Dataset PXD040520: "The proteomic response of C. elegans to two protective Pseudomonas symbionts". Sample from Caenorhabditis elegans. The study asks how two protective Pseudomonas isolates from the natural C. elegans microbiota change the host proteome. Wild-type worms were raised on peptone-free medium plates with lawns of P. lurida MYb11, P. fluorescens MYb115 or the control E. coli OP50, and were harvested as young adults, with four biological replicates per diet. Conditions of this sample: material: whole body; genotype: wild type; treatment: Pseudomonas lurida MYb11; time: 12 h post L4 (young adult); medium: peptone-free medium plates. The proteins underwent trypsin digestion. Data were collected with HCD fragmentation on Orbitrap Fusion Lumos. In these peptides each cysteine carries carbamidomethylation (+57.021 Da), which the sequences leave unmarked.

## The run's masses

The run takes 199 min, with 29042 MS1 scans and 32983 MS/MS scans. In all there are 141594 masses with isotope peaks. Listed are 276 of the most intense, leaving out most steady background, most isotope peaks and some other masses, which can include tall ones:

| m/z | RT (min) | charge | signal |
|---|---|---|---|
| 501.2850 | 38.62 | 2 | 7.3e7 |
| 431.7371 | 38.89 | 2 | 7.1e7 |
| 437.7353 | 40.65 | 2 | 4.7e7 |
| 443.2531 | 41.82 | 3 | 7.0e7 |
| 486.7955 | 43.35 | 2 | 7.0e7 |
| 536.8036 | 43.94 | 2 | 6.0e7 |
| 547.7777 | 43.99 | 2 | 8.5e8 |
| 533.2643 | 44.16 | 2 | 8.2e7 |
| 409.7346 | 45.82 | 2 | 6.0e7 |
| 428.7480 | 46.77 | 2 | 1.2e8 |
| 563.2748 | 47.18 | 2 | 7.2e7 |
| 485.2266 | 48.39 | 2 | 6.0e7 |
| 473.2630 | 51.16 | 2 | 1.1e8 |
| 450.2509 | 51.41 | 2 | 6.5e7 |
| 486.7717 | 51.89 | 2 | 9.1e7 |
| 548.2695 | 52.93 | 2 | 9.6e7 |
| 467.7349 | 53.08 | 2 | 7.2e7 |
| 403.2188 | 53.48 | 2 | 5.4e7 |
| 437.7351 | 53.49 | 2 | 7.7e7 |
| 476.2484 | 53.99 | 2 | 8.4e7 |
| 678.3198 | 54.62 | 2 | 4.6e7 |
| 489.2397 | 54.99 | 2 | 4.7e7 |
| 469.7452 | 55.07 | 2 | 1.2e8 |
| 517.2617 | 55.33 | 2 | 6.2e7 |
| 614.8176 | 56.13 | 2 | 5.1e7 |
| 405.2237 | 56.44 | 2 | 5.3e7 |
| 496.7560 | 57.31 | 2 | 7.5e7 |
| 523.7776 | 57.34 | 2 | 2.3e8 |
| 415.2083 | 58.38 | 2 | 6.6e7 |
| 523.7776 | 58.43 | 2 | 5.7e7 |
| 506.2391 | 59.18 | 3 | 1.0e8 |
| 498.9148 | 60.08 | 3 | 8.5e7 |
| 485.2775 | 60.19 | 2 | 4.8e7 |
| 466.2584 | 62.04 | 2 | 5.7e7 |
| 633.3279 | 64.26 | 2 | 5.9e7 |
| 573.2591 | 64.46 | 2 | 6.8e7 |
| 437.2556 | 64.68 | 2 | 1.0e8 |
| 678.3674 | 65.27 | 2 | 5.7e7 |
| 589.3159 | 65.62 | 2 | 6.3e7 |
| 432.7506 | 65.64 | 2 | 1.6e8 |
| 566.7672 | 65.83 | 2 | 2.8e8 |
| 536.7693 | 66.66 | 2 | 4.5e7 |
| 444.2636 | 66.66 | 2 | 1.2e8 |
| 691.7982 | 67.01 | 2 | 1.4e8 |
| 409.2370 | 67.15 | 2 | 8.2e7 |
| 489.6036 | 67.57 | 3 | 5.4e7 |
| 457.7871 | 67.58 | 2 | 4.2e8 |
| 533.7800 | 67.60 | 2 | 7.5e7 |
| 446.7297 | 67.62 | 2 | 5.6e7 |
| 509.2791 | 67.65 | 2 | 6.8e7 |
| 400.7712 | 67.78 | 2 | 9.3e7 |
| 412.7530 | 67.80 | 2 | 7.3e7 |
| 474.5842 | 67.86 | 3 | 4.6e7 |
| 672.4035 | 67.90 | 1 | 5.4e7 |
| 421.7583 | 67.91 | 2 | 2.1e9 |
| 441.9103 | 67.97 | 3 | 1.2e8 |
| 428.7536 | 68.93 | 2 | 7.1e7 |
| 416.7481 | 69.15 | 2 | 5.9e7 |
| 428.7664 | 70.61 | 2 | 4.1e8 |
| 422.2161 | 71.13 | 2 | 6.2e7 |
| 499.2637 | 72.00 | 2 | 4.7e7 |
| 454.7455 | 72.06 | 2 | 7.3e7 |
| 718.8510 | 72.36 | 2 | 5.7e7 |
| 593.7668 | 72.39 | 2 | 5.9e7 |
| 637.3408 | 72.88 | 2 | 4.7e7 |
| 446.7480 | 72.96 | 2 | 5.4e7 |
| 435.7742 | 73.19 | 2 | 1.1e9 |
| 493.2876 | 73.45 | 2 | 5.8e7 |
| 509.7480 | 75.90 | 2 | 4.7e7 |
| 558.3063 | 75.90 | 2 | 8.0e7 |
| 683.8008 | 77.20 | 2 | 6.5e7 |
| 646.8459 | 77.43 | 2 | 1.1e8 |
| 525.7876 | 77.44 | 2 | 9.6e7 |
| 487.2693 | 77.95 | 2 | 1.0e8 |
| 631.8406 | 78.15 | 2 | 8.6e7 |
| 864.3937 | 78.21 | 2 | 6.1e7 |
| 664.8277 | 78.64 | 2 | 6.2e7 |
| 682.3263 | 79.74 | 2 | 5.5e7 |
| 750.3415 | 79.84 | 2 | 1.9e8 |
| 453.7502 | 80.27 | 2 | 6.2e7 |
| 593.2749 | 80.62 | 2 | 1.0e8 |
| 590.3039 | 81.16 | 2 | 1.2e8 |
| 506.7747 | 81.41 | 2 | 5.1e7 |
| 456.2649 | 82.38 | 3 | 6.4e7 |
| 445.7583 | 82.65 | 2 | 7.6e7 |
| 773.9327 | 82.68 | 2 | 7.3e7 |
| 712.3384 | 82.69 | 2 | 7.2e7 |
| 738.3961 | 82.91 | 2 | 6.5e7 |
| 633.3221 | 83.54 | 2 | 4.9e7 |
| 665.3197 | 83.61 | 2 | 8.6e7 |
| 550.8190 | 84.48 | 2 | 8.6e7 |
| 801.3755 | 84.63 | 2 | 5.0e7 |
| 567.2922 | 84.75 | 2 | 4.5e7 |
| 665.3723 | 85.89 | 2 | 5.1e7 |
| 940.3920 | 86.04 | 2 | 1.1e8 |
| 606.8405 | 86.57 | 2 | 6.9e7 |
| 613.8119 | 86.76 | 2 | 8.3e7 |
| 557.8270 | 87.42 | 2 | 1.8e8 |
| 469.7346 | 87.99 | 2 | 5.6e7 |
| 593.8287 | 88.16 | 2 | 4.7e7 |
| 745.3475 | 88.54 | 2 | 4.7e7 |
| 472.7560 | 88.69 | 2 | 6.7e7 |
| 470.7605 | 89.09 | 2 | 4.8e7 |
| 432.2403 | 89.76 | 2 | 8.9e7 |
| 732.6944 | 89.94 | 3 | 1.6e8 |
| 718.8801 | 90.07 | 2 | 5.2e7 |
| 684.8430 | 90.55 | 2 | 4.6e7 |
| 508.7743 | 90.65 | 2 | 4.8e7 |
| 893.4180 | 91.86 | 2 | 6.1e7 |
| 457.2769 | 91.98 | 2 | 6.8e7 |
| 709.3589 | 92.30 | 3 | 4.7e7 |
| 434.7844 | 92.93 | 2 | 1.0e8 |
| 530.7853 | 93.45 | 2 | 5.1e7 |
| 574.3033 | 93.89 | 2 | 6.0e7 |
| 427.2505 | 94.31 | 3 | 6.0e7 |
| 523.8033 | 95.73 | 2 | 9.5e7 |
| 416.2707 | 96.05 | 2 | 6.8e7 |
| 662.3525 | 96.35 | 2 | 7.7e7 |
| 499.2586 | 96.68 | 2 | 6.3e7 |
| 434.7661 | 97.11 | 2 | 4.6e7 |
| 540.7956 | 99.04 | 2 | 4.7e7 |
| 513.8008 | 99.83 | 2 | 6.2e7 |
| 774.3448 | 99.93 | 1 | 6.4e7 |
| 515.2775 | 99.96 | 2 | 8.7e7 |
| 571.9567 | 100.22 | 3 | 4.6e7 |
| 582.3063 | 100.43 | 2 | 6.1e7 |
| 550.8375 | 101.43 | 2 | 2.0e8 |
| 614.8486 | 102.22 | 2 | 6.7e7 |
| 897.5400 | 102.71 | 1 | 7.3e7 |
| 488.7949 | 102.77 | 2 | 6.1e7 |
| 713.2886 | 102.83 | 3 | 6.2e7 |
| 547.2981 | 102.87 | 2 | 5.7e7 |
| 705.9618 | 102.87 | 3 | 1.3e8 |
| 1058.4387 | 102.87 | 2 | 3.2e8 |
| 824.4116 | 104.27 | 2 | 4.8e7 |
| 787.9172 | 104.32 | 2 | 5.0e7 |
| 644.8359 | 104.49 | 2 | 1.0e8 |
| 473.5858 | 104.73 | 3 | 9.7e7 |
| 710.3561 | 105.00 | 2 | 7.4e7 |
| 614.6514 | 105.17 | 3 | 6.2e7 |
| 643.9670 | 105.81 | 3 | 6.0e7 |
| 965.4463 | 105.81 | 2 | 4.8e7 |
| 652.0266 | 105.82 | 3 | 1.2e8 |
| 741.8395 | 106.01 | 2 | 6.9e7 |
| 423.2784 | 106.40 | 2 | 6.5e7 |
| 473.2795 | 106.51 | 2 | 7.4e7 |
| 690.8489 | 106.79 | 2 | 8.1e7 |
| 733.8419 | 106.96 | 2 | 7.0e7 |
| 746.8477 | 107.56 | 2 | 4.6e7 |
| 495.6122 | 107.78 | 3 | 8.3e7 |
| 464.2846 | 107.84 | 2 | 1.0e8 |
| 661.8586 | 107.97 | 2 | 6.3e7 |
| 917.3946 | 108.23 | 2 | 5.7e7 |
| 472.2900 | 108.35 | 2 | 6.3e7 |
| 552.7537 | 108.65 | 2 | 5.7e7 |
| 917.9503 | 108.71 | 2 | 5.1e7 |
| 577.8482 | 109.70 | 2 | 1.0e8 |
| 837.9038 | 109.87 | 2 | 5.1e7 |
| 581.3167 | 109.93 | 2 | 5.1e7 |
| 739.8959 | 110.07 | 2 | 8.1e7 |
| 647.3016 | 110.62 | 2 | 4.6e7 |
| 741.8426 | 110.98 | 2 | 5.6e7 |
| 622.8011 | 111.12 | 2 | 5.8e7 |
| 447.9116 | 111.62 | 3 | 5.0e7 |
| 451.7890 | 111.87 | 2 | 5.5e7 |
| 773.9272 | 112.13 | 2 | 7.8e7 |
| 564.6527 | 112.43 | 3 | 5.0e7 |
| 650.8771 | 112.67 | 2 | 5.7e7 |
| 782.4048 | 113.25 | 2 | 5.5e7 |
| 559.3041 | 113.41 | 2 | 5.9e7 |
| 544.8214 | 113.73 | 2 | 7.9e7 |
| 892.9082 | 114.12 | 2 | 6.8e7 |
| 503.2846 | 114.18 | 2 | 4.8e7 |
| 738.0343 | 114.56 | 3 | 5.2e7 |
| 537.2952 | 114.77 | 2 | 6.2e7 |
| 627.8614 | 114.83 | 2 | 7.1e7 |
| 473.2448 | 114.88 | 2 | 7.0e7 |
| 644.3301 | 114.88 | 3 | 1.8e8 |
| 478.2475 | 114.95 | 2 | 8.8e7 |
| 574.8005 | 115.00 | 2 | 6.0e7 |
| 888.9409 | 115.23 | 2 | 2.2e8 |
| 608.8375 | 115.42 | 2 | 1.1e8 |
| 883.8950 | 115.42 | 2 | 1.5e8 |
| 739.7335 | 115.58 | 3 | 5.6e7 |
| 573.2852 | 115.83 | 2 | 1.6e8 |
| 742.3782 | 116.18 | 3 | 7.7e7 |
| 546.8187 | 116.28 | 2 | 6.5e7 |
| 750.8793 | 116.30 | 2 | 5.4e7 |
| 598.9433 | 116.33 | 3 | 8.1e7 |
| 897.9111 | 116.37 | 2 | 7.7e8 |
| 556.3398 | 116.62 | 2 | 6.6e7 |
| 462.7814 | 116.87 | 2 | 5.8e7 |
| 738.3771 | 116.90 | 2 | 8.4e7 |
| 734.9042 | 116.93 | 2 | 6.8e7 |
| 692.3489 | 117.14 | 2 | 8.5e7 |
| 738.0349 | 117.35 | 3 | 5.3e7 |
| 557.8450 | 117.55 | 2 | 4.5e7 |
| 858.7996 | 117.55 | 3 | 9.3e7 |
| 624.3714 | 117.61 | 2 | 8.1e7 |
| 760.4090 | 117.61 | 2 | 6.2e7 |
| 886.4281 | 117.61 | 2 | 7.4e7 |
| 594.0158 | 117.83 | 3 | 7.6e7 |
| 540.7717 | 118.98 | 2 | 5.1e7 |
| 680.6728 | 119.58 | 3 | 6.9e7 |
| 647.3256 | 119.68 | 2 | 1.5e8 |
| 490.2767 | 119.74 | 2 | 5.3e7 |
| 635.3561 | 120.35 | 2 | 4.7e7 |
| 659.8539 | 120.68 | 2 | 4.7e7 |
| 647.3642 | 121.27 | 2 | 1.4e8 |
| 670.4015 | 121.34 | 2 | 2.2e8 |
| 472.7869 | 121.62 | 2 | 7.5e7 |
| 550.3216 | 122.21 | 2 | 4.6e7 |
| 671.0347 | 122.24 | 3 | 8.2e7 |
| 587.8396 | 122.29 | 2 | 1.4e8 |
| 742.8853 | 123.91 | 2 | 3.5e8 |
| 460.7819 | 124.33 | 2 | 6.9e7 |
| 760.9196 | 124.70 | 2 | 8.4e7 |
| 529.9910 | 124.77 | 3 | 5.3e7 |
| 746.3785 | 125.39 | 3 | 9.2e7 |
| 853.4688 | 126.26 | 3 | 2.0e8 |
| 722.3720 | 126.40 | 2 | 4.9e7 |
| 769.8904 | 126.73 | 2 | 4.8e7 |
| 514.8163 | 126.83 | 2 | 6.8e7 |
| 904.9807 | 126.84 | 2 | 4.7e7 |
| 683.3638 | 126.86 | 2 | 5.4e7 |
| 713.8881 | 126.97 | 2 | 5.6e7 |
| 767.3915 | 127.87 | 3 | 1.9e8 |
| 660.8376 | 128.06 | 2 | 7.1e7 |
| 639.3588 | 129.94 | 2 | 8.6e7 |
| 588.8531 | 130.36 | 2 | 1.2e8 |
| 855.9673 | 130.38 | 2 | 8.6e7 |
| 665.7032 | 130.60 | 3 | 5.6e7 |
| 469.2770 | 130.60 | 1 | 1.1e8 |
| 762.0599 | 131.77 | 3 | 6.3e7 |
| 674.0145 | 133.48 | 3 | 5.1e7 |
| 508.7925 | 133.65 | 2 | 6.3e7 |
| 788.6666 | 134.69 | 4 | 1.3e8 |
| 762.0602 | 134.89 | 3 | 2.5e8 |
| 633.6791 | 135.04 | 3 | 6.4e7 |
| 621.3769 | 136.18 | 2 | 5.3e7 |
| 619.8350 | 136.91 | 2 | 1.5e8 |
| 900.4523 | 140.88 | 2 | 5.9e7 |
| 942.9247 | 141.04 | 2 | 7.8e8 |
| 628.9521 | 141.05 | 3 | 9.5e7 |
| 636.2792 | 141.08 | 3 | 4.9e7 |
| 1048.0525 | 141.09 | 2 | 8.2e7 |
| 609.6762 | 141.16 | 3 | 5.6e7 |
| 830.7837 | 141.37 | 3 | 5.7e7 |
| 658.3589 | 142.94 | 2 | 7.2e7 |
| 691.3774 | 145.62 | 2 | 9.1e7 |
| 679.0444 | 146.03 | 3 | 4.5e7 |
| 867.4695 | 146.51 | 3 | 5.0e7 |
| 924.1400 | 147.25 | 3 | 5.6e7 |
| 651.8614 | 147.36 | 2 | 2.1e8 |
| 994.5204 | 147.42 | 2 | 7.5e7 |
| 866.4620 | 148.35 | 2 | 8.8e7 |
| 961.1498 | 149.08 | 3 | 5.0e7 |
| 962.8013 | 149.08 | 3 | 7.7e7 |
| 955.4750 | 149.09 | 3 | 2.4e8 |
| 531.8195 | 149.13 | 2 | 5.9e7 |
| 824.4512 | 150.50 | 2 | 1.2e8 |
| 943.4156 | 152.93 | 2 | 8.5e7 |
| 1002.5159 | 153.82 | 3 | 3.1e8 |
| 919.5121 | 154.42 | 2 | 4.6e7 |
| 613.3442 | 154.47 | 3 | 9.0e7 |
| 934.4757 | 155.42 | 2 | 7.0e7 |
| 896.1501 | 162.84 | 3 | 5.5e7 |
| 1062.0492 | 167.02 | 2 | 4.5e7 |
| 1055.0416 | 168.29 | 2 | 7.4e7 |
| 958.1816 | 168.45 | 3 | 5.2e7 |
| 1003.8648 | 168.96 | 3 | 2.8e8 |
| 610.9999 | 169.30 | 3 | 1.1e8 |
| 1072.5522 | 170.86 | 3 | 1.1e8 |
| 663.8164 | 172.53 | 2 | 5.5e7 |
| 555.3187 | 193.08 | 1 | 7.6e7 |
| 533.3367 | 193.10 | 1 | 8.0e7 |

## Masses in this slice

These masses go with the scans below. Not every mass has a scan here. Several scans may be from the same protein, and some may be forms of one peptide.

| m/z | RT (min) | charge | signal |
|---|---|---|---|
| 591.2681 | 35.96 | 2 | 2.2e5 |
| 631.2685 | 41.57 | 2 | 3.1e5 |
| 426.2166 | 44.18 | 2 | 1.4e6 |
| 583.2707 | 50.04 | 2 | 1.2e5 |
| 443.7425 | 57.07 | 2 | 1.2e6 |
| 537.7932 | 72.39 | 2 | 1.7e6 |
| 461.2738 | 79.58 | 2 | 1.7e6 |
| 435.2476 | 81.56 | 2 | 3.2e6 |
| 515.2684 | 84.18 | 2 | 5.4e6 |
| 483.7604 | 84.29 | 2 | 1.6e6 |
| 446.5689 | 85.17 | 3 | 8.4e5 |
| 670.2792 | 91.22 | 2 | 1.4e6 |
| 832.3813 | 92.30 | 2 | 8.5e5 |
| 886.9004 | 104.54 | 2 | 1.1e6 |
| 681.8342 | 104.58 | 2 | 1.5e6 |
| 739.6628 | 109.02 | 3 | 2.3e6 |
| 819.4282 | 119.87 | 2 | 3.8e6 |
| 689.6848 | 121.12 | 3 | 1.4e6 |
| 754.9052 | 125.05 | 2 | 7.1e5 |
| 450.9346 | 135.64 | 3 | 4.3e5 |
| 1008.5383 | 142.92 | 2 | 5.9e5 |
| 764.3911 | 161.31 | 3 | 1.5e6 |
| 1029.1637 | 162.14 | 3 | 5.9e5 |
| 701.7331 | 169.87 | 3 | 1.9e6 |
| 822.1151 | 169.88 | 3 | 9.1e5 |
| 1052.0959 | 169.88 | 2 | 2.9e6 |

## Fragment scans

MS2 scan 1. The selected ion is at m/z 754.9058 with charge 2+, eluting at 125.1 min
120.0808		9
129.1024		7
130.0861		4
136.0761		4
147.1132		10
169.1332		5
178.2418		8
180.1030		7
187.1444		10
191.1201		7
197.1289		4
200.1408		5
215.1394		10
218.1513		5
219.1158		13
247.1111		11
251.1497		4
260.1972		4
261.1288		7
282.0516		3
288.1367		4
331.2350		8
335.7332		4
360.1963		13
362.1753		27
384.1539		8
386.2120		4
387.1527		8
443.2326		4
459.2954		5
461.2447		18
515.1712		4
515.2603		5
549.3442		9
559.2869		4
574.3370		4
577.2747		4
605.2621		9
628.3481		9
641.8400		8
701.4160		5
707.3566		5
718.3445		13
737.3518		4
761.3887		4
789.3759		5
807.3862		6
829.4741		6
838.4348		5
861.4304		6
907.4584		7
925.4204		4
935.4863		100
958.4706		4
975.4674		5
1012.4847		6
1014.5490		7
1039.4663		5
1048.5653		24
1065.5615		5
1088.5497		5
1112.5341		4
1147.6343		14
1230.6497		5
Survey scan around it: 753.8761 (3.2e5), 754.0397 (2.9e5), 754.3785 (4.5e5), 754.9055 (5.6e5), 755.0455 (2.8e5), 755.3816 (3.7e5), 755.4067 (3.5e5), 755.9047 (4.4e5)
Rank 1: TLM[Oxidation]VLPSSDFALAK
Confidence in the match: 99%
Source protein: Eukaryotic translation initiation factor 3 subunit K (eif-3.K, Q9XUP3)
Ions assigned:
y9: 935.49
b3: 362.18
y10: 1048.57
b4: 461.24
y11: 1147.63
internal FA: 219.12
internal LM[Oxidation]V: 360.20
internal M[Oxidation]V: 247.11
b2: 215.14
a2: 187.14
y1: 147.11
immonium F: 120.08
internal PSSDFA: 605.26
y5: 549.34
internal PSSD: 387.15
y3: 331.24
internal FA-CO: 191.12
y1-H2O: 129.10
internal LM[Oxidation]: 261.13
y2-H2O: 200.14
y2: 218.15
y8: 838.43
b4-H2O: 443.23
y1-NH3: 130.09
b2-H2O: 197.13

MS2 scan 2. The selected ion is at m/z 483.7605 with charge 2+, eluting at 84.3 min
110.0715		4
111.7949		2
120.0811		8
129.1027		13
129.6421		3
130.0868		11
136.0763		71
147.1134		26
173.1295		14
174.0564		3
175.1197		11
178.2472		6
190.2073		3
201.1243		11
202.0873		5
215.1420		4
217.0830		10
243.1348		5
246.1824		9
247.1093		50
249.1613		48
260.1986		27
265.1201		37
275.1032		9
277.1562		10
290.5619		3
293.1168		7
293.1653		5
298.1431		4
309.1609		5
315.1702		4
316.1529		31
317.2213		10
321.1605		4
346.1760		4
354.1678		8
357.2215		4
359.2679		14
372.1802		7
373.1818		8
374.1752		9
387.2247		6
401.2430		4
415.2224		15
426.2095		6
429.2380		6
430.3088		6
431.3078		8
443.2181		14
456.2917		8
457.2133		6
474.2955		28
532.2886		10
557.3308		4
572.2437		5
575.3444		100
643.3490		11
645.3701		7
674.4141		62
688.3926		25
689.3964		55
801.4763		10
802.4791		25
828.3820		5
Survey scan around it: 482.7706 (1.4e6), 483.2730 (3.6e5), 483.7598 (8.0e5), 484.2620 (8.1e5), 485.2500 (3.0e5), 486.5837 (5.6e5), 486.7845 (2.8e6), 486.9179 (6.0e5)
Rank 1: EYVTDVIK
Confidence in the match: 99%
Source protein: Multifunctional protein pyr-1 (pyr-1, Q18990)
Ions assigned:
y5: 575.34
immonium Y: 136.08
y6: 674.41
a2: 265.12
internal VTD: 316.15
y4: 474.30
y2: 260.20
y1: 147.11
internal VTDV: 415.22
y3: 359.27
internal VT-CO: 173.13
y1-H2O: 129.10
y1-NH3: 130.09
internal VT: 201.12
internal TD: 217.08
b2-H2O: 275.10
b3-H2O: 374.18
b2: 293.12
internal TDVI: 429.24
y5-H2O: 557.33
internal VTD-H2O: 298.14
Probably co-isolated: YLEEIAVK (2+), giving y2 246.18, b2 277.16, y3 317.22, y4 430.31, y6 688.39, y7 801.48

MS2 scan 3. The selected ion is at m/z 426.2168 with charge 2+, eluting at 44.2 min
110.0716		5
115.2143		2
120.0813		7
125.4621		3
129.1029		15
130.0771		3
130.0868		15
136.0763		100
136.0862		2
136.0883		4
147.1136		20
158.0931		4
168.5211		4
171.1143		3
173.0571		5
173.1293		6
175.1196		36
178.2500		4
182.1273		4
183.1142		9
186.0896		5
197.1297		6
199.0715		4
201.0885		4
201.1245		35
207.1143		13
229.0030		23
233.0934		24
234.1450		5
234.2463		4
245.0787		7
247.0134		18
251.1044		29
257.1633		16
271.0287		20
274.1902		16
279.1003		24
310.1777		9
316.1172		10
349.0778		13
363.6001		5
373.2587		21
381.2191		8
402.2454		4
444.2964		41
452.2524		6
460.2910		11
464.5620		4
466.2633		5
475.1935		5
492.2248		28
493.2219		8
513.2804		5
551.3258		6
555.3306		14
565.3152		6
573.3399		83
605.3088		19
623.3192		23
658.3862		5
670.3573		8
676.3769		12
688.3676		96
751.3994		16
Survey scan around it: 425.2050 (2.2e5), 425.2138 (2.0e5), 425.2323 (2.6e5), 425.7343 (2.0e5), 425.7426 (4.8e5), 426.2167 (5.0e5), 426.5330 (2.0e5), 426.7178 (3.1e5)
Rank 1: YDEAVVR
Confidence in the match: 99%
Source protein: Eukaryotic translation initiation factor 3 subunit K (eif-3.K, Q9XUP3)
Ions assigned:
immonium Y: 136.08
y6: 688.37
y5: 573.34
y4: 444.30
y1: 175.12
a2: 251.10
b2: 279.10
y3: 373.26
y2-NH3: 257.16
y2: 274.19
y5-H2O: 555.33
internal DEA: 316.12
y6-H2O: 670.36
internal DE: 245.08
y1-NH3: 158.09
internal EA: 201.09
internal AV: 171.11

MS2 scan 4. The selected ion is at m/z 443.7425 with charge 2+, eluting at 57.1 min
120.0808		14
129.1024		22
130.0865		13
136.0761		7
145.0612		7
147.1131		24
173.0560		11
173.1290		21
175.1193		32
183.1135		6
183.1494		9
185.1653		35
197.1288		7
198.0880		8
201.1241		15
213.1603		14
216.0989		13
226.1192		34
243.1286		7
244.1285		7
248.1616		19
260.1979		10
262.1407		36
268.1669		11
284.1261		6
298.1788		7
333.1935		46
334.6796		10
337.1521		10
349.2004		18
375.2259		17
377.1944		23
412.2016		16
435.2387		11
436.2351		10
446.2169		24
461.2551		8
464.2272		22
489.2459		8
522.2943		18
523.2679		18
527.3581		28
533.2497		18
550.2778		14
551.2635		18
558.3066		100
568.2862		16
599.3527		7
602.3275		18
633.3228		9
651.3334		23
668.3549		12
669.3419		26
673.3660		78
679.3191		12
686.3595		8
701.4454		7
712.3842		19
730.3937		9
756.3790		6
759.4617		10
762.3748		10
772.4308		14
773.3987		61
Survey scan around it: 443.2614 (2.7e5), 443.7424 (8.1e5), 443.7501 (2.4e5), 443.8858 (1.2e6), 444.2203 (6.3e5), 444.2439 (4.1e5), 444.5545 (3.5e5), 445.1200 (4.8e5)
Rank 1: ISQPQWK
Confidence in the match: 99%
Source protein: Multifunctional protein pyr-1 (pyr-1, Q18990)
Ions assigned:
y4: 558.31
y6: 773.40
y2: 333.19
y5-NH3: 669.34
y1: 147.11
y1-H2O: 129.10
a2: 173.13
internal PQW: 412.20
b2: 201.12
y1-NH3: 130.09
y5: 686.36
y3: 461.26
y6-NH3: 756.38
b2-H2O: 183.11
Probably co-isolated: IVALENAR (2+), giving y1 175.12, b2 213.16, y4 489.25, y5 602.33, y6 673.37, y7 772.43

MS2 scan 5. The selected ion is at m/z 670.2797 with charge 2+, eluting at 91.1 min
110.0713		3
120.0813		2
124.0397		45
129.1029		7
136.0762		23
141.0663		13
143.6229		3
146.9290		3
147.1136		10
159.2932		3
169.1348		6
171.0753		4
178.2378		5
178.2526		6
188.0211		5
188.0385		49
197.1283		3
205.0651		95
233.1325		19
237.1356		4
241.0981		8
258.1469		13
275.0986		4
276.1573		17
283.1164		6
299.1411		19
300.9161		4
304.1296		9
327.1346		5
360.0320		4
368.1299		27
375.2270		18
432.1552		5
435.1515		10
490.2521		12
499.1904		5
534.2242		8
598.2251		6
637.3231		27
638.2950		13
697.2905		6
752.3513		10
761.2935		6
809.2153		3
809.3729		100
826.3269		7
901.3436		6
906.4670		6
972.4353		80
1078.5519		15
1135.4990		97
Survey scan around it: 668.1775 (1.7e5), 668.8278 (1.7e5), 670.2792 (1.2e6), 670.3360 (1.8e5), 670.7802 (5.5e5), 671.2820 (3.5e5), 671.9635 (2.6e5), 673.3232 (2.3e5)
Rank 1: GM[Oxidation]YYGDFDVEK
Confidence in the match: 99%
Source protein: Multifunctional protein pyr-1 (pyr-1, Q18990)
Ions assigned:
y7: 809.37
y9: 1135.50
b2: 205.07
y8: 972.44
b3: 368.13
y5: 637.32
immonium Y: 136.08
internal YY-CO: 299.14
y3: 375.23
y2: 276.16
b2-CH4SO: 141.07
y2-H2O: 258.15
y4: 490.25
internal GDFD: 435.15
y6: 752.35
y1: 147.11
b3-CH4SO: 304.13
y1-H2O: 129.10
b8-CH4SO: 901.34
internal YY: 327.13
immonium F: 120.08

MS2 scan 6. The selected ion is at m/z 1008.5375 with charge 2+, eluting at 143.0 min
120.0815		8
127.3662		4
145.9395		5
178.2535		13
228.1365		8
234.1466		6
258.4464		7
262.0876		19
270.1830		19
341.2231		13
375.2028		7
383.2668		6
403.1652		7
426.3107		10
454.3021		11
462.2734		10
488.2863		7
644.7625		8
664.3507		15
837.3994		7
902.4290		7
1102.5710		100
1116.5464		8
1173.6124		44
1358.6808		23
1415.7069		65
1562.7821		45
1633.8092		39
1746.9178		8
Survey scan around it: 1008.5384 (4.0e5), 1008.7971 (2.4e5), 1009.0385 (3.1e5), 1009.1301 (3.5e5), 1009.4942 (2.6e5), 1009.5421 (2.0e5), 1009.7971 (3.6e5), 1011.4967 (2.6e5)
Rank 1: GVILAFGGQAPNNIAMSLSR
Confidence in the match: 90%
Source protein: Multifunctional protein pyr-1 (pyr-1, Q18990)
Ions assigned:
y10: 1102.57
y14: 1415.71
y15: 1562.78
y11: 1173.61
y16: 1633.81
y13: 1358.68
b3: 270.18
y6: 664.35
b5: 454.30
y4: 462.27
a5: 426.31
y17: 1746.92
internal NI: 228.14
immonium F: 120.08
b4: 383.27

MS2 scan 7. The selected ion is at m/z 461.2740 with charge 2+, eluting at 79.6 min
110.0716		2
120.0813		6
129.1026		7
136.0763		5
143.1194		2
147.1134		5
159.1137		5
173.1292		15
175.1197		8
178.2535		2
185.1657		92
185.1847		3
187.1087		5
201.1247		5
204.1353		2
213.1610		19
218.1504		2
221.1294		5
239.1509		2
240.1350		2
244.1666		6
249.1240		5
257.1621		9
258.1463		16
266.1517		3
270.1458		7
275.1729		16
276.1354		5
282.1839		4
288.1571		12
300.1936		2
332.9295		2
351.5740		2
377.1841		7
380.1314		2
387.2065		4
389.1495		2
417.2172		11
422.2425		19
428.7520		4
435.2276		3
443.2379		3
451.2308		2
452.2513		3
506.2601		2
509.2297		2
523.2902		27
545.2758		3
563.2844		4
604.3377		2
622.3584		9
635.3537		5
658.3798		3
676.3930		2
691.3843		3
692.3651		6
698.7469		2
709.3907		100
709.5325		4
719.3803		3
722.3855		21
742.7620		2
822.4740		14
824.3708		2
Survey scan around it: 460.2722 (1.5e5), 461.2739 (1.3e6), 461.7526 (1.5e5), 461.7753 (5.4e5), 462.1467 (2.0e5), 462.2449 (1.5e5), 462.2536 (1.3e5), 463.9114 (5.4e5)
Rank 1: VISVTFQK
Confidence in the match: 99%
Source protein: Eukaryotic translation initiation factor 3 subunit K (eif-3.K, Q9XUP3)
Ions assigned:
y6: 709.39
a2: 185.17
y4: 523.29
y3: 422.24
b2: 213.16
y2-NH3: 258.15
y2: 275.17
internal IS-CO: 173.13
y7: 822.47
internal SVT: 288.16
y5: 622.36
y2-H2O: 257.16
y1-H2O: 129.10
internal TFQ: 377.18
internal SVT-H2O: 270.15
y6-NH3: 692.37
immonium F: 120.08
internal IS: 201.12
y1: 147.11
internal SV: 187.11
internal FQ: 276.14
internal SV-CO: 159.11
internal TF-CO: 221.13
internal TF: 249.12
b3-H2O: 282.18
y6-H2O: 691.38
internal SVTF: 435.23
b3: 300.19
y4-NH3: 506.26

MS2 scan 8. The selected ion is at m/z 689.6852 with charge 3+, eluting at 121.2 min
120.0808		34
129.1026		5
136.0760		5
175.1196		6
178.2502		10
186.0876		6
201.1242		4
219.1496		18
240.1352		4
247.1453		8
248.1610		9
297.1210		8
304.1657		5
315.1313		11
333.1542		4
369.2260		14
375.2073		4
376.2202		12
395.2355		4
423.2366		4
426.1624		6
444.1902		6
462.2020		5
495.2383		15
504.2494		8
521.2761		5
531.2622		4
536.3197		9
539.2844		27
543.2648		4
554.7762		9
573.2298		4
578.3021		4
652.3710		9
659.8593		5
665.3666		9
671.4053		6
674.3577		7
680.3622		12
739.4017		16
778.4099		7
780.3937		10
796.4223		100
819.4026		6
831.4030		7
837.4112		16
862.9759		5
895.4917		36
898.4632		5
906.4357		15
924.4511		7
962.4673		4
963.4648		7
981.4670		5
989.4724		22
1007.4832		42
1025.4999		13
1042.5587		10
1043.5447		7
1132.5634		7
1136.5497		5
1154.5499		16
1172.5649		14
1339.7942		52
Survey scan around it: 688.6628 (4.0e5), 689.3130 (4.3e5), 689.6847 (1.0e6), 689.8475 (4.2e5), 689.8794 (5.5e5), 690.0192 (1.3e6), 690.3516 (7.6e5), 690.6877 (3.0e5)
Rank 1: ATLHLEDGSTFVGSIYGATK
Confidence in the match: 99%
Source protein: Multifunctional protein pyr-1 (pyr-1, Q18990)
Ions assigned:
y8: 796.42
b10-H2O: 1007.48
y9: 895.49
immonium F: 120.08
y5: 539.28
internal FV-CO: 219.15
b8: 837.41
y7: 739.40
b11-H2O: 1154.55
b9-H2O: 906.44
b11: 1172.56
b10: 1025.50
y4: 376.22
y10: 1042.56
b7: 780.39
y2: 248.16
y6: 652.37
b6: 665.37
b5: 536.32
b10-H2O^2+: 504.25
internal FV: 247.15
b9: 924.45
y8-H2O: 778.41
b8-H2O: 819.40
internal FVG: 304.17
immonium Y: 136.08
y5-H2O: 521.28
y1-H2O: 129.10
b4: 423.24
internal SI: 201.12

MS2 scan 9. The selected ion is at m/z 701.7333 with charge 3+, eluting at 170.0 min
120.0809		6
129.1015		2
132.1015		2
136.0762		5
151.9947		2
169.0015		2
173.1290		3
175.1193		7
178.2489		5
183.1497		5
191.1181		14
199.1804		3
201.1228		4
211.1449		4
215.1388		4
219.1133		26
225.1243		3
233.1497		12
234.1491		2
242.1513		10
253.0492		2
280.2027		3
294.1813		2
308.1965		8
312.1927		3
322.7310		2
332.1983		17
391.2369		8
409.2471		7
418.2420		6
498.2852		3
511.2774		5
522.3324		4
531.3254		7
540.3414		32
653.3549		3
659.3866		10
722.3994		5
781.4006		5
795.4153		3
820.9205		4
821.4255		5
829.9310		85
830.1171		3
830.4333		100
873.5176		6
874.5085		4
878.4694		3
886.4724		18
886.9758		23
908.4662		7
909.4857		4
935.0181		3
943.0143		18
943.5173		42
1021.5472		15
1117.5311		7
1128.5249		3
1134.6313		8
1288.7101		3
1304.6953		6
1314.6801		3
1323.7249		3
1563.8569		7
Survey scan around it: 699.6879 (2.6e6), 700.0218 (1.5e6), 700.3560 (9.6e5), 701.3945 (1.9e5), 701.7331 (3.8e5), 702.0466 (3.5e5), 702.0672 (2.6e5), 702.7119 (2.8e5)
Rank 1: IQFPHVADLLTSIQPPLTL
Confidence in the match: 90%
Source protein: Eukaryotic translation initiation factor 3 subunit K (eif-3.K, Q9XUP3)
Ions assigned:
y5: 540.34
b9: 1021.55
y2: 233.15
b2: 242.15
internal PPL: 308.20
b10: 1134.63
b8: 908.47
internal PPLT: 409.25
b14: 1563.86
immonium F: 120.08
b12-H2O: 1304.70
b9^2+: 511.28
b6: 722.40
y5-H2O: 522.33
y2-H2O: 215.14
b2-NH3: 225.12
internal PLT: 312.19
y1: 132.10
internal PLT-H2O: 294.18

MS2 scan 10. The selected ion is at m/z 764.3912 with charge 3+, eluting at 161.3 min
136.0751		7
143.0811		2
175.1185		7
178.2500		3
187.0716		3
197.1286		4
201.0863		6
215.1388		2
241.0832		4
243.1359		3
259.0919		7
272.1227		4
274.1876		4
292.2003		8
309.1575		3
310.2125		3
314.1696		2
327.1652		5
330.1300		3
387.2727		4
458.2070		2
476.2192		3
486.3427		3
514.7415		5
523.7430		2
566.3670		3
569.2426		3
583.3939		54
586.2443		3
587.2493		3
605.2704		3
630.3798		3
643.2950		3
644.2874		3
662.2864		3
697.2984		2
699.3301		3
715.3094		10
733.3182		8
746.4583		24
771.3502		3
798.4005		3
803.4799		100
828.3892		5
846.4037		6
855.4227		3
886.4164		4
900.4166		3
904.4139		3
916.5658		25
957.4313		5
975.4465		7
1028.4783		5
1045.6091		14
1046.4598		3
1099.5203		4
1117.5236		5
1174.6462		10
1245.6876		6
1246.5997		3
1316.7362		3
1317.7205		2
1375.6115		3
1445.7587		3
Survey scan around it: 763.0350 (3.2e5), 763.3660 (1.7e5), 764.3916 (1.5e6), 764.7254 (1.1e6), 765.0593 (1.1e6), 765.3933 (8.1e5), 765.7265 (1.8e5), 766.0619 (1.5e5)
Rank 1: AATTMEGAIEAAEELGYPVLVR
Confidence in the match: 99%
Source protein: Multifunctional protein pyr-1 (pyr-1, Q18990)
Ions assigned:
y7: 803.48
y5: 583.39
y8: 916.57
y6: 746.46
y9: 1045.61
y10: 1174.65
b8-H2O: 715.31
y5^2+: 292.20
b8: 733.32
internal EE: 259.09
y1: 175.12
b10: 975.45
immonium Y: 136.08
b9: 846.40
y11: 1245.69
internal EA: 201.09
b9-H2O: 828.39
b4-H2O: 327.17
b11-H2O: 1028.48
b10-H2O: 957.43
b12: 1117.52
internal EAA: 272.12
internal PV: 197.13
b12-H2O: 1099.52
y2: 274.19
internal EE-H2O: 241.08
y3: 387.27
b6-H2O: 587.25
internal PVL: 310.21
internal IE: 243.14
y13: 1445.76
b14: 1375.61
y12: 1316.74
y5-NH3: 566.37
b7: 662.29
internal AEE: 330.13
b5: 476.22
internal EG: 187.07
y4: 486.34
b5-H2O: 458.21
b2: 143.08
internal IE-CO: 215.14
internal AIE: 314.17

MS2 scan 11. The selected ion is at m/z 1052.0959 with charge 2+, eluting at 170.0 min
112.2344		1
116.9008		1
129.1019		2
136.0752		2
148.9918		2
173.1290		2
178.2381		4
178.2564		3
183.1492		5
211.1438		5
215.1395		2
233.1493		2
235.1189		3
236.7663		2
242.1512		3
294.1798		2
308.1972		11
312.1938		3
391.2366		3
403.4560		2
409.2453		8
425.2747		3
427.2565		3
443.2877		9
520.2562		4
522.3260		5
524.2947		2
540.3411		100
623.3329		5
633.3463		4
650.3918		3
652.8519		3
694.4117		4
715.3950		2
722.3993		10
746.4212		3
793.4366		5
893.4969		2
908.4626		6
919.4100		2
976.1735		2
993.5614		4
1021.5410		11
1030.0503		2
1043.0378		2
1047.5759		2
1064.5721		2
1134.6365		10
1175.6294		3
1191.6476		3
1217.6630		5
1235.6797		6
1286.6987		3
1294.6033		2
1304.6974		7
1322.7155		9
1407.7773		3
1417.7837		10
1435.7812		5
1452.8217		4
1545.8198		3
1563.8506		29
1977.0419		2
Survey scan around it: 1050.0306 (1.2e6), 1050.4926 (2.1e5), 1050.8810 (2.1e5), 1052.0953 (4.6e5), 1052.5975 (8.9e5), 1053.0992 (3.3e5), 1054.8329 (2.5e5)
The same neutral mass as scan 9, at another charge and at about the same time. Shared peaks include that scan's b2, b6, b8, b9, b10, b14, y2 and y5.
Rank 1: IQFPHVADLLTSIQPPLTL
Confidence in the match: 99%
Source protein: Eukaryotic translation initiation factor 3 subunit K (eif-3.K, Q9XUP3)
Ions assigned:
y5: 540.34
b14: 1563.85
internal PPL: 308.20
b9: 1021.54
b10: 1134.64
b6: 722.40
b13-H2O: 1417.78
y4: 443.29
b12: 1322.72
internal PPLT: 409.25
b12-H2O: 1304.70
b8: 908.46
b11: 1235.68
b11-H2O: 1217.66
b5: 623.33
internal PL-CO: 183.15
b13: 1435.78
internal PL: 211.14
y5-H2O: 522.33
b7: 793.44
y6-H2O: 650.39
internal PLT: 312.19
b2: 242.15
b14-H2O: 1545.82
internal PH: 235.12
y4-H2O: 425.27
b12-H2O^2+: 652.85
y2-H2O: 215.14
internal PLT-H2O: 294.18
y2: 233.15

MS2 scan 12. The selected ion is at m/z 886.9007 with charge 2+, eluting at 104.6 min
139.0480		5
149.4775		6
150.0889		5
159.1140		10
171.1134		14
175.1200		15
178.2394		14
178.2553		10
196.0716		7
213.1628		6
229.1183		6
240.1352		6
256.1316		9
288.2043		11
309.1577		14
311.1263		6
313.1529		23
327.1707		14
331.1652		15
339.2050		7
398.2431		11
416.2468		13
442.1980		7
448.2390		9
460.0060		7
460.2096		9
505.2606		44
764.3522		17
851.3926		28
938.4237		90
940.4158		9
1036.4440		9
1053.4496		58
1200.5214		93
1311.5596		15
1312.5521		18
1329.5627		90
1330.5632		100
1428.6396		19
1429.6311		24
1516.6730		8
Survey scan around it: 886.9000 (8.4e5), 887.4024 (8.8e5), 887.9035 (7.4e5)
Rank 1: IGSSVEFDSSCVGCIR
Confidence in the match: 99%
Source protein: Multifunctional protein pyr-1 (pyr-1, Q18990)
Ions assigned:
y11 isotope: 1330.56
y10: 1200.52
y11: 1329.56
y8: 938.42
y9: 1053.45
y4: 505.26
y7: 851.39
y12 isotope: 1429.63
y12: 1428.64
y11-H2O isotope: 1312.55
y6: 764.35
y11-H2O: 1311.56
internal GSSV: 331.17
y1: 175.12
b2: 171.11
b4-H2O: 327.17
y2: 288.20
y3: 448.24
internal VE: 229.12
b3-H2O: 240.14

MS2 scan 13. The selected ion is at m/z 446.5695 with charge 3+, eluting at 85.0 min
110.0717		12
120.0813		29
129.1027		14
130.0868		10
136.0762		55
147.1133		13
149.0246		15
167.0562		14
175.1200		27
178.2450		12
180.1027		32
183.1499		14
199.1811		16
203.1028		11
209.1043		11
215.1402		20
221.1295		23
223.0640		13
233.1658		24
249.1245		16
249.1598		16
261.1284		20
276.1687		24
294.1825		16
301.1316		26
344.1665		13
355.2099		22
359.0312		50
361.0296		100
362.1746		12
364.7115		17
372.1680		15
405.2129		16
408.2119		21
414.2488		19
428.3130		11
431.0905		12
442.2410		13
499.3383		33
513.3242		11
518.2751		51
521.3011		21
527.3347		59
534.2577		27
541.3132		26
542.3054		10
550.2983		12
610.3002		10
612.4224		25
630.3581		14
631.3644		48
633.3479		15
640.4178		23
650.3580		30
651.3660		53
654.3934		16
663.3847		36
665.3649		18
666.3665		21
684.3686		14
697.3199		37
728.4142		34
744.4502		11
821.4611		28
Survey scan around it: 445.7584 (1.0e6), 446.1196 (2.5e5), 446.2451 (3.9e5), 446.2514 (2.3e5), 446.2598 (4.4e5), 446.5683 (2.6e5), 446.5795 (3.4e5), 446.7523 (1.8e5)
Rank 1: LM[Oxidation]TFTPIYHAK
Confidence in the match: 99%
Source protein: Multifunctional protein pyr-1 (pyr-1, Q18990)
Ions assigned:
immonium Y: 136.08
y4: 518.28
y5: 631.36
y6: 728.41
immonium F: 120.08
y3: 355.21
b2: 261.13
y6^2+: 364.71
internal YHA: 372.17
y1-H2O: 129.10
y1: 147.11
b3-H2O: 344.17
b3: 362.17
immonium H: 110.07
y1-NH3: 130.09
b5: 610.30
Probably co-isolated: RISGLIYEETR (3+), giving y1 175.12, y2 276.17, y3 405.21, b4 414.25, b5 527.33, y4 534.26, b6 640.42, y5 697.32

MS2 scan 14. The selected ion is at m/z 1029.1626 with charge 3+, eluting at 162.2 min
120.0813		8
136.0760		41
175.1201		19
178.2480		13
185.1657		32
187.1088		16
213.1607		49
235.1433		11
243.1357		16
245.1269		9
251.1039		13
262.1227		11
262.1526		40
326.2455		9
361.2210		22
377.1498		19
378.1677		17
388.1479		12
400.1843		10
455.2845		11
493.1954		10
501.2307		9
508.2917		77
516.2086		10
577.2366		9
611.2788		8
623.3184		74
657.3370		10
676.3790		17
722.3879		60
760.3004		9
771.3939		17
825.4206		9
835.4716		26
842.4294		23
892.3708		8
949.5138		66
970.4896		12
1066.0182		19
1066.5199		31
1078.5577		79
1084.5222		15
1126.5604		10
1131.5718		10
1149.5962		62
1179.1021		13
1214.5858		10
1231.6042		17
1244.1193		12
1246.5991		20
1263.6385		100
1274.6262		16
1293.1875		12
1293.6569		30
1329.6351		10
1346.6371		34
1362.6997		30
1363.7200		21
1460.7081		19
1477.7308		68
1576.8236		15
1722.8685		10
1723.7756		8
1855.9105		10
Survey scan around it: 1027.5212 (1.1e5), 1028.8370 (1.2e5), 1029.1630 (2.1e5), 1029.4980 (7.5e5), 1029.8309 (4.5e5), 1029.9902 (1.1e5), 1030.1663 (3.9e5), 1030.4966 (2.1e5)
Rank 1: LVIESDNAQNFDYVDVNAENLVDFVSR
Confidence in the match: 99%
Source protein: Multifunctional protein pyr-1 (pyr-1, Q18990)
Ions assigned:
y11: 1263.64
y9: 1078.56
y4: 508.29
y5: 623.32
y13: 1477.73
y8: 949.51
y10: 1149.60
y6: 722.39
b2: 213.16
immonium Y: 136.08
y2: 262.15
b12: 1346.64
a2: 185.17
b10-H2O: 1066.52
y12: 1362.70
y7: 835.47
b8: 842.43
y3: 361.22
y1: 175.12
internal NFD: 377.15
y13-NH3: 1460.71
internal DYV: 378.17
b7: 771.39
b11: 1231.60
internal VS: 187.11
internal IE: 243.14
b10: 1084.52
b9: 970.49
internal SDNA: 388.15
b4: 455.28
internal DVNA: 400.18
b11-NH3: 1214.59
internal DYVD: 493.20
b3: 326.25
y2-NH3: 245.13
b15: 1723.78
immonium F: 120.08

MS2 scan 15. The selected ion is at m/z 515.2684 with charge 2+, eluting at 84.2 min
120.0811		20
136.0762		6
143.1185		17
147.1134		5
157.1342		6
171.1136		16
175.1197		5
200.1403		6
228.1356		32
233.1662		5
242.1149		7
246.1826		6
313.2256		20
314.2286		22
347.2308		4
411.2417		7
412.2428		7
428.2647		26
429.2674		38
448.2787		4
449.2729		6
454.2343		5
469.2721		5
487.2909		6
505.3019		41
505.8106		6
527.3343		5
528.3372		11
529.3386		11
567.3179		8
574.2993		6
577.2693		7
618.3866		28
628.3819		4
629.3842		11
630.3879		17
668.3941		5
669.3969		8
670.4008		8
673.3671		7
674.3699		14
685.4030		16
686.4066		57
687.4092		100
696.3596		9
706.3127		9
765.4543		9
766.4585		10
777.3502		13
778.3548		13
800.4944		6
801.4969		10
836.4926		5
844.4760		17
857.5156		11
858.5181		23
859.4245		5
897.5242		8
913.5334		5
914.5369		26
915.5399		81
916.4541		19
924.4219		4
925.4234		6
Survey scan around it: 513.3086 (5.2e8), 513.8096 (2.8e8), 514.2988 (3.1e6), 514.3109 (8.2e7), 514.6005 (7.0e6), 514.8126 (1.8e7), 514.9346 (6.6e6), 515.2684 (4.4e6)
Rank 1: LGYELYGSK
Confidence in the match: 90%
Source protein: Multifunctional protein pyr-1 (pyr-1, Q18990)
Ions assigned:
y8: 916.45
a2: 143.12
b2: 171.11
y6: 696.36
y5: 567.32
immonium Y: 136.08
y4: 454.23
y7: 859.42
y1: 147.11
Probably co-isolated: M[Oxidation]KETAEAFLGTTVK (3+), giving y2 246.18, y3 347.23, y4 448.28, y5 505.30, b5 577.27, y6 618.39, b6 706.31, y7 765.45, b7 777.35, y8 836.49, b8 924.42

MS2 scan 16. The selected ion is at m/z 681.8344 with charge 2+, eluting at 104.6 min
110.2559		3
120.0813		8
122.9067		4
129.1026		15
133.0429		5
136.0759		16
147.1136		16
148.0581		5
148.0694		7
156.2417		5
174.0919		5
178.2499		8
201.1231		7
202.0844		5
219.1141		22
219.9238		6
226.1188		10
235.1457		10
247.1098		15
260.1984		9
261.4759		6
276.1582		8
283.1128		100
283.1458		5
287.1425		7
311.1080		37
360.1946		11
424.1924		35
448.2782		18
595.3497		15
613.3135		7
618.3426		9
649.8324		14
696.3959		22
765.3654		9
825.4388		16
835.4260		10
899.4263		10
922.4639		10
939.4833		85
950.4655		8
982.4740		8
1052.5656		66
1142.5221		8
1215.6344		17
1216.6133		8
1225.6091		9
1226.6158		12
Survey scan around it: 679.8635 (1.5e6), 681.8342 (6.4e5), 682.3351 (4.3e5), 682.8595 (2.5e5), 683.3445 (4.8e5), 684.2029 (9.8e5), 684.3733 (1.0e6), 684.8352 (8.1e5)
Rank 1: M[Oxidation]YLNETFSTLK
Confidence in the match: 99%
Source protein: Multifunctional protein pyr-1 (pyr-1, Q18990)
Ions assigned:
a2: 283.11
y8: 939.48
y9: 1052.57
b2: 311.11
b3: 424.19
y6: 696.40
y4: 448.28
y10: 1215.63
immonium Y: 136.08
y1: 147.11
y7: 825.44
y1-H2O: 129.10
b2-CH4SO: 247.11
y5: 595.35
b3-CH4SO: 360.19
y8-NH3: 922.46
y2: 260.20
immonium F: 120.08

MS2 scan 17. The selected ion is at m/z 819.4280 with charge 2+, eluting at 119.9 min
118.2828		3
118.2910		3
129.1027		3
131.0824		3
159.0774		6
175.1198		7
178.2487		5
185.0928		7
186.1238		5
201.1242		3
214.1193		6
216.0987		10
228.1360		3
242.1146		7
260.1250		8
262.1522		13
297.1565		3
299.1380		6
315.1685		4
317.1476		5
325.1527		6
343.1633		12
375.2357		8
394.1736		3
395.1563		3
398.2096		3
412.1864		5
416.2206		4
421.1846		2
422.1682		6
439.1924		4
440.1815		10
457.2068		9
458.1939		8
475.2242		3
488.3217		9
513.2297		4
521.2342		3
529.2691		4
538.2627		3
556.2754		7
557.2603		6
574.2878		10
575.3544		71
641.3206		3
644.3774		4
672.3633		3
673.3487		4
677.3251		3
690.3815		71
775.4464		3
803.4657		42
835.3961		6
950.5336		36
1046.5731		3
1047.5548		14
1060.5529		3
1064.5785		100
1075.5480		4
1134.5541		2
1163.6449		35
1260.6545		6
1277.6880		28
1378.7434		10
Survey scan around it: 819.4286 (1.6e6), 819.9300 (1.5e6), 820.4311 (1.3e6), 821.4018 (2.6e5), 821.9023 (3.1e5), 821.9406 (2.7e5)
Rank 1: no confident match

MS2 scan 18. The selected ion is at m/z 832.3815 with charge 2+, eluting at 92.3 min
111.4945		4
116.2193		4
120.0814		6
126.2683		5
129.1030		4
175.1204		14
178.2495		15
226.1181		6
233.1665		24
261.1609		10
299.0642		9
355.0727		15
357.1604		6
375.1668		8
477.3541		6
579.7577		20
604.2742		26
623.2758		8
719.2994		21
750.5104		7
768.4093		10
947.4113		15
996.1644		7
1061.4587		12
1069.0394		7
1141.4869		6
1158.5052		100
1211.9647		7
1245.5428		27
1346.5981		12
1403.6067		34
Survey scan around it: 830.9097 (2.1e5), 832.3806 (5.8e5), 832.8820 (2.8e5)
Rank 1: IFGTSPNDIDNAEDR
Confidence in the match: 99%
Source protein: Multifunctional protein pyr-1 (pyr-1, Q18990)
Ions assigned:
y10: 1158.51
y13: 1403.61
y11: 1245.54
y5: 604.27
a2: 233.17
y6: 719.30
y10^2+: 579.76
y8: 947.41
y1: 175.12
y12: 1346.60
y9: 1061.46
b2: 261.16
y11^2+: 623.28
y10-NH3: 1141.49
immonium F: 120.08

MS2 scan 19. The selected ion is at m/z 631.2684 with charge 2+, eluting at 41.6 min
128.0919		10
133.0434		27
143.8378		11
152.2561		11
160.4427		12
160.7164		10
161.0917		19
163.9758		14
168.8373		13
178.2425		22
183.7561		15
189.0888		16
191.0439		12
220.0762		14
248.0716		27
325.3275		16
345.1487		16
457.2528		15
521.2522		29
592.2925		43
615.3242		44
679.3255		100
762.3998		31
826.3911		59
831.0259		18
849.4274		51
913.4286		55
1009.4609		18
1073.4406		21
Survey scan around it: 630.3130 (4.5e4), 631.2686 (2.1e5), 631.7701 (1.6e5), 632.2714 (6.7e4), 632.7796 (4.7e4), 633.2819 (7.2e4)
Rank 1: TSCSFSAAM[Oxidation]QR
Confidence in the match: 99%
Source protein: Multifunctional protein pyr-1 (pyr-1, Q18990)
Ions assigned:
y6: 679.33
y7: 826.39
y8: 913.43
y8-CH4SO: 849.43
y6-CH4SO: 615.32
y5: 592.29
y7-CH4SO: 762.40
y4: 521.25
immonium C(cam): 133.04
internal SC: 248.07
a2: 161.09
y9-CH4SO: 1009.46
b2: 189.09
y4-CH4SO: 457.25
internal SC-CO: 220.08

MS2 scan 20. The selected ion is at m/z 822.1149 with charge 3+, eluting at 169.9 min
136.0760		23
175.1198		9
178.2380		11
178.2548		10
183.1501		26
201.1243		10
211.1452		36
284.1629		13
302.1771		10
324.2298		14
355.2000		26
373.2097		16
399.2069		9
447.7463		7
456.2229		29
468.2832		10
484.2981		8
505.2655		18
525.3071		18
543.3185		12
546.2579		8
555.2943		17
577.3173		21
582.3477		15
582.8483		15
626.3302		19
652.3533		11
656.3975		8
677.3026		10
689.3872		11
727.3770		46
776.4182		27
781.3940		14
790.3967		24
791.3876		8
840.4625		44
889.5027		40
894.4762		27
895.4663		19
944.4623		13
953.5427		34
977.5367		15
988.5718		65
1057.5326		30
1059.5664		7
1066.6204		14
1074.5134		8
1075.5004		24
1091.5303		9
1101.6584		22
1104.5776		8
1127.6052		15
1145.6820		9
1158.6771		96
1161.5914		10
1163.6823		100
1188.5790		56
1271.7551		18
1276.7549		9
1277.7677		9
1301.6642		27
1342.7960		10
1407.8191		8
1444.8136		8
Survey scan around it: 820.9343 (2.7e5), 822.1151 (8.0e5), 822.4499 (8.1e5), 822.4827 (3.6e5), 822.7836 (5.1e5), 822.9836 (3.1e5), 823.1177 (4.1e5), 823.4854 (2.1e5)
Rank 1: IPPGFPGVEYMLPLLLTAVHDGK
Confidence in the match: 99%
Source protein: Multifunctional protein pyr-1 (pyr-1, Q18990)
Ions assigned:
y11: 1163.68
b11: 1188.58
y7: 727.38
y8: 840.46
b2: 211.15
y9: 953.54
b10: 1057.53
y4: 456.22
b9: 894.48
b12: 1301.66
a2: 183.15
immonium Y: 136.08
y6: 626.33
y10-NH3^2+: 525.31
y5: 555.29
y11^2+ isotope: 582.85
y11^2+: 582.35
y21^2+: 1127.61
internal LPL: 324.23
y10: 1066.62
internal PGVEYM: 677.30
y12 isotope: 1277.77
y11-H2O: 1145.68
y12: 1276.75
internal PPGF: 399.21
y13: 1407.82
internal PGVEY: 546.26

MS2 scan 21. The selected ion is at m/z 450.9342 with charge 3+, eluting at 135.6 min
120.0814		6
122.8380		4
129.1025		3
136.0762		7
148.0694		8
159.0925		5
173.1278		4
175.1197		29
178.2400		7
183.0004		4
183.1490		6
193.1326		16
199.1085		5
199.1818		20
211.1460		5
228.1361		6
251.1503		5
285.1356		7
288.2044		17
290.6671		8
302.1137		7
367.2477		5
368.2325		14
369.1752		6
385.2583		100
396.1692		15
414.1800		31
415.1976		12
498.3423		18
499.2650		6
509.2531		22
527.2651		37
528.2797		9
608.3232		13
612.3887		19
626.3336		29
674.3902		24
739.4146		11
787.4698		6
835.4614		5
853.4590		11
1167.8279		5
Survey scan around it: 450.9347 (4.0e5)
Rank 1: EFHLVINLPIR
Confidence in the match: 99%
Source protein: Multifunctional protein pyr-1 (pyr-1, Q18990)
Ions assigned:
y3: 385.26
b4: 527.27
b3: 414.18
y1: 175.12
b5: 626.33
b4-H2O: 509.25
y5: 612.39
y4: 498.34
y2: 288.20
y3^2+: 193.13
b3-H2O: 396.17
y3-NH3: 368.23
b5-H2O: 608.32
b7: 853.46
b6: 739.41
internal FH: 285.14
internal IN: 228.14
internal LP-CO: 183.15
immonium F: 120.08
y3-H2O: 367.25
internal LP: 211.15
internal HL: 251.15

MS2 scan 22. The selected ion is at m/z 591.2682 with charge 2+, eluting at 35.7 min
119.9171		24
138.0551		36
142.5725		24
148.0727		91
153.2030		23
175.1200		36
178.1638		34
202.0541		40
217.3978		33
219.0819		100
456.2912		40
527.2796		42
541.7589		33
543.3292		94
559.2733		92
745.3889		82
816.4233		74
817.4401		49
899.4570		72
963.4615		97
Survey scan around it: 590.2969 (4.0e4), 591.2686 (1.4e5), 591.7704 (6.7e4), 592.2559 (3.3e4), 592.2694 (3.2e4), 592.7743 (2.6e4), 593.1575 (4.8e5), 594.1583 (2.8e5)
Rank 1: AM[Oxidation]M[Oxidation]ASDSPAIR
Confidence in the match: 99%
Source protein: Multifunctional protein pyr-1 (pyr-1, Q18990)
Ions assigned:
b2: 219.08
y9: 963.46
y5: 543.33
precursor-CH4SO^2+: 559.27
y7: 745.39
y8: 816.42
y9-CH4SO: 899.46
y4: 456.29
y1: 175.12

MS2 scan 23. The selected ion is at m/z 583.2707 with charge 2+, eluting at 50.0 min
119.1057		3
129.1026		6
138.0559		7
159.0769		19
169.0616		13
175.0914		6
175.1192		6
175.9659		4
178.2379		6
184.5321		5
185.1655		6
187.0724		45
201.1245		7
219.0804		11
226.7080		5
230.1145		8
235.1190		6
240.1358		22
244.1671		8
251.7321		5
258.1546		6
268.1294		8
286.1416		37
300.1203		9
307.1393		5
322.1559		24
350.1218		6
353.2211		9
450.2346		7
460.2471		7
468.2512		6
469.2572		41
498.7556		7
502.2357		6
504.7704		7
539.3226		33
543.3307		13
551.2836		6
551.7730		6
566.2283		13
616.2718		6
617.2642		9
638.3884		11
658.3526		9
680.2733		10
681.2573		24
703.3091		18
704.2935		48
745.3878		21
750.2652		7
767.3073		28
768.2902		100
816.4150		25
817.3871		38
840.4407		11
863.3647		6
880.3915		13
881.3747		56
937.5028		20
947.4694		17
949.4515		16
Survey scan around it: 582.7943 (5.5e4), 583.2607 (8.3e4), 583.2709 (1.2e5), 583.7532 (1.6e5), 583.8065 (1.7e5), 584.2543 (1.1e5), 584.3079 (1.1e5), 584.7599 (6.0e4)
Compared with scan 22, the neutral mass is about 15.99 Da lighter. Shared peaks include that scan's b2, y1, y5, y7 and y8. Moved by the same mass: scan 22's y9 to 947.47.
Rank 1: AM[Oxidation]MASDSPAIR
Confidence in the match: 90%
Source protein: Multifunctional protein pyr-1 (pyr-1, Q18990)
Ions assigned:
y8: 816.42
y7: 745.39
y9: 947.47
y5: 543.33
b2: 219.08
y6: 658.35
b3: 350.12
y1: 175.12

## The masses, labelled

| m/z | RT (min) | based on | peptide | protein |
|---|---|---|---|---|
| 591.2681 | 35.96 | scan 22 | AM[Oxidation]M[Oxidation]ASDSPAIR | pyr-1 |
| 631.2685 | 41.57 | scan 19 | TSCSFSAAM[Oxidation]QR | pyr-1 |
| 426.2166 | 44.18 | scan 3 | YDEAVVR | eif-3.K |
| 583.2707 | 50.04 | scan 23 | AM[Oxidation]MASDSPAIR | pyr-1 |
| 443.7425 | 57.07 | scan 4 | ISQPQWK | pyr-1 |
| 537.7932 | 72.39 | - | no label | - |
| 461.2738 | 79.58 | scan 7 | VISVTFQK | eif-3.K |
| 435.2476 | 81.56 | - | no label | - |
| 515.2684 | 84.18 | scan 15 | LGYELYGSK | pyr-1 |
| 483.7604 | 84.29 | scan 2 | EYVTDVIK | pyr-1 |
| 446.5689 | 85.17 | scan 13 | LM[Oxidation]TFTPIYHAK | pyr-1 |
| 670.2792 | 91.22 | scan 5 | GM[Oxidation]YYGDFDVEK | pyr-1 |
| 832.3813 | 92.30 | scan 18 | IFGTSPNDIDNAEDR | pyr-1 |
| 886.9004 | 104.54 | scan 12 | IGSSVEFDSSCVGCIR | pyr-1 |
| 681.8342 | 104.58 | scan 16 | M[Oxidation]YLNETFSTLK | pyr-1 |
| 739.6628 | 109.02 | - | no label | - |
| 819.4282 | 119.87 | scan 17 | no label | - |
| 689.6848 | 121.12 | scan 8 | ATLHLEDGSTFVGSIYGATK | pyr-1 |
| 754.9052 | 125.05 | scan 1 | TLM[Oxidation]VLPSSDFALAK | eif-3.K |
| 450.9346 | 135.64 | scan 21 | EFHLVINLPIR | pyr-1 |
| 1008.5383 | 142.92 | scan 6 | GVILAFGGQAPNNIAMSLSR | pyr-1 |
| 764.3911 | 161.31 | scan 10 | AATTMEGAIEAAEELGYPVLVR | pyr-1 |
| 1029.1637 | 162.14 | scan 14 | LVIESDNAQNFDYVDVNAENLVDFVSR | pyr-1 |
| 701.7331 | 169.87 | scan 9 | IQFPHVADLLTSIQPPLTL | eif-3.K |
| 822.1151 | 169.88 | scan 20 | IPPGFPGVEYMLPLLLTAVHDGK | pyr-1 |
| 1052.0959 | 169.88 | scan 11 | IQFPHVADLLTSIQPPLTL | eif-3.K |

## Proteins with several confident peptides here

- Scans 1, 3, 7, 9 and 11: 4 peptides of Eukaryotic translation initiation factor 3 subunit K (eif-3.K, Q9XUP3). These scans cover residues 60-66, 72-85, 161-168 and 222-240 of its 240 residues.
- Scans 2, 4, 5, 6, 8, 10, 12, 13, 14, 15, 16, 18, 19, 20, 21, 22 and 23: 16 peptides of Multifunctional protein pyr-1 (pyr-1, Q18990). These scans cover residues 3-22, 142-168, 378-388, 455-462, 531-552, 816-826, 947-962, 1012-1031, 1036-1050, 1062-1068, 1243-1253, 1348-1356, 1400-1410, 1569-1579, 1711-1733 and 1930-1940 of its 2198 residues.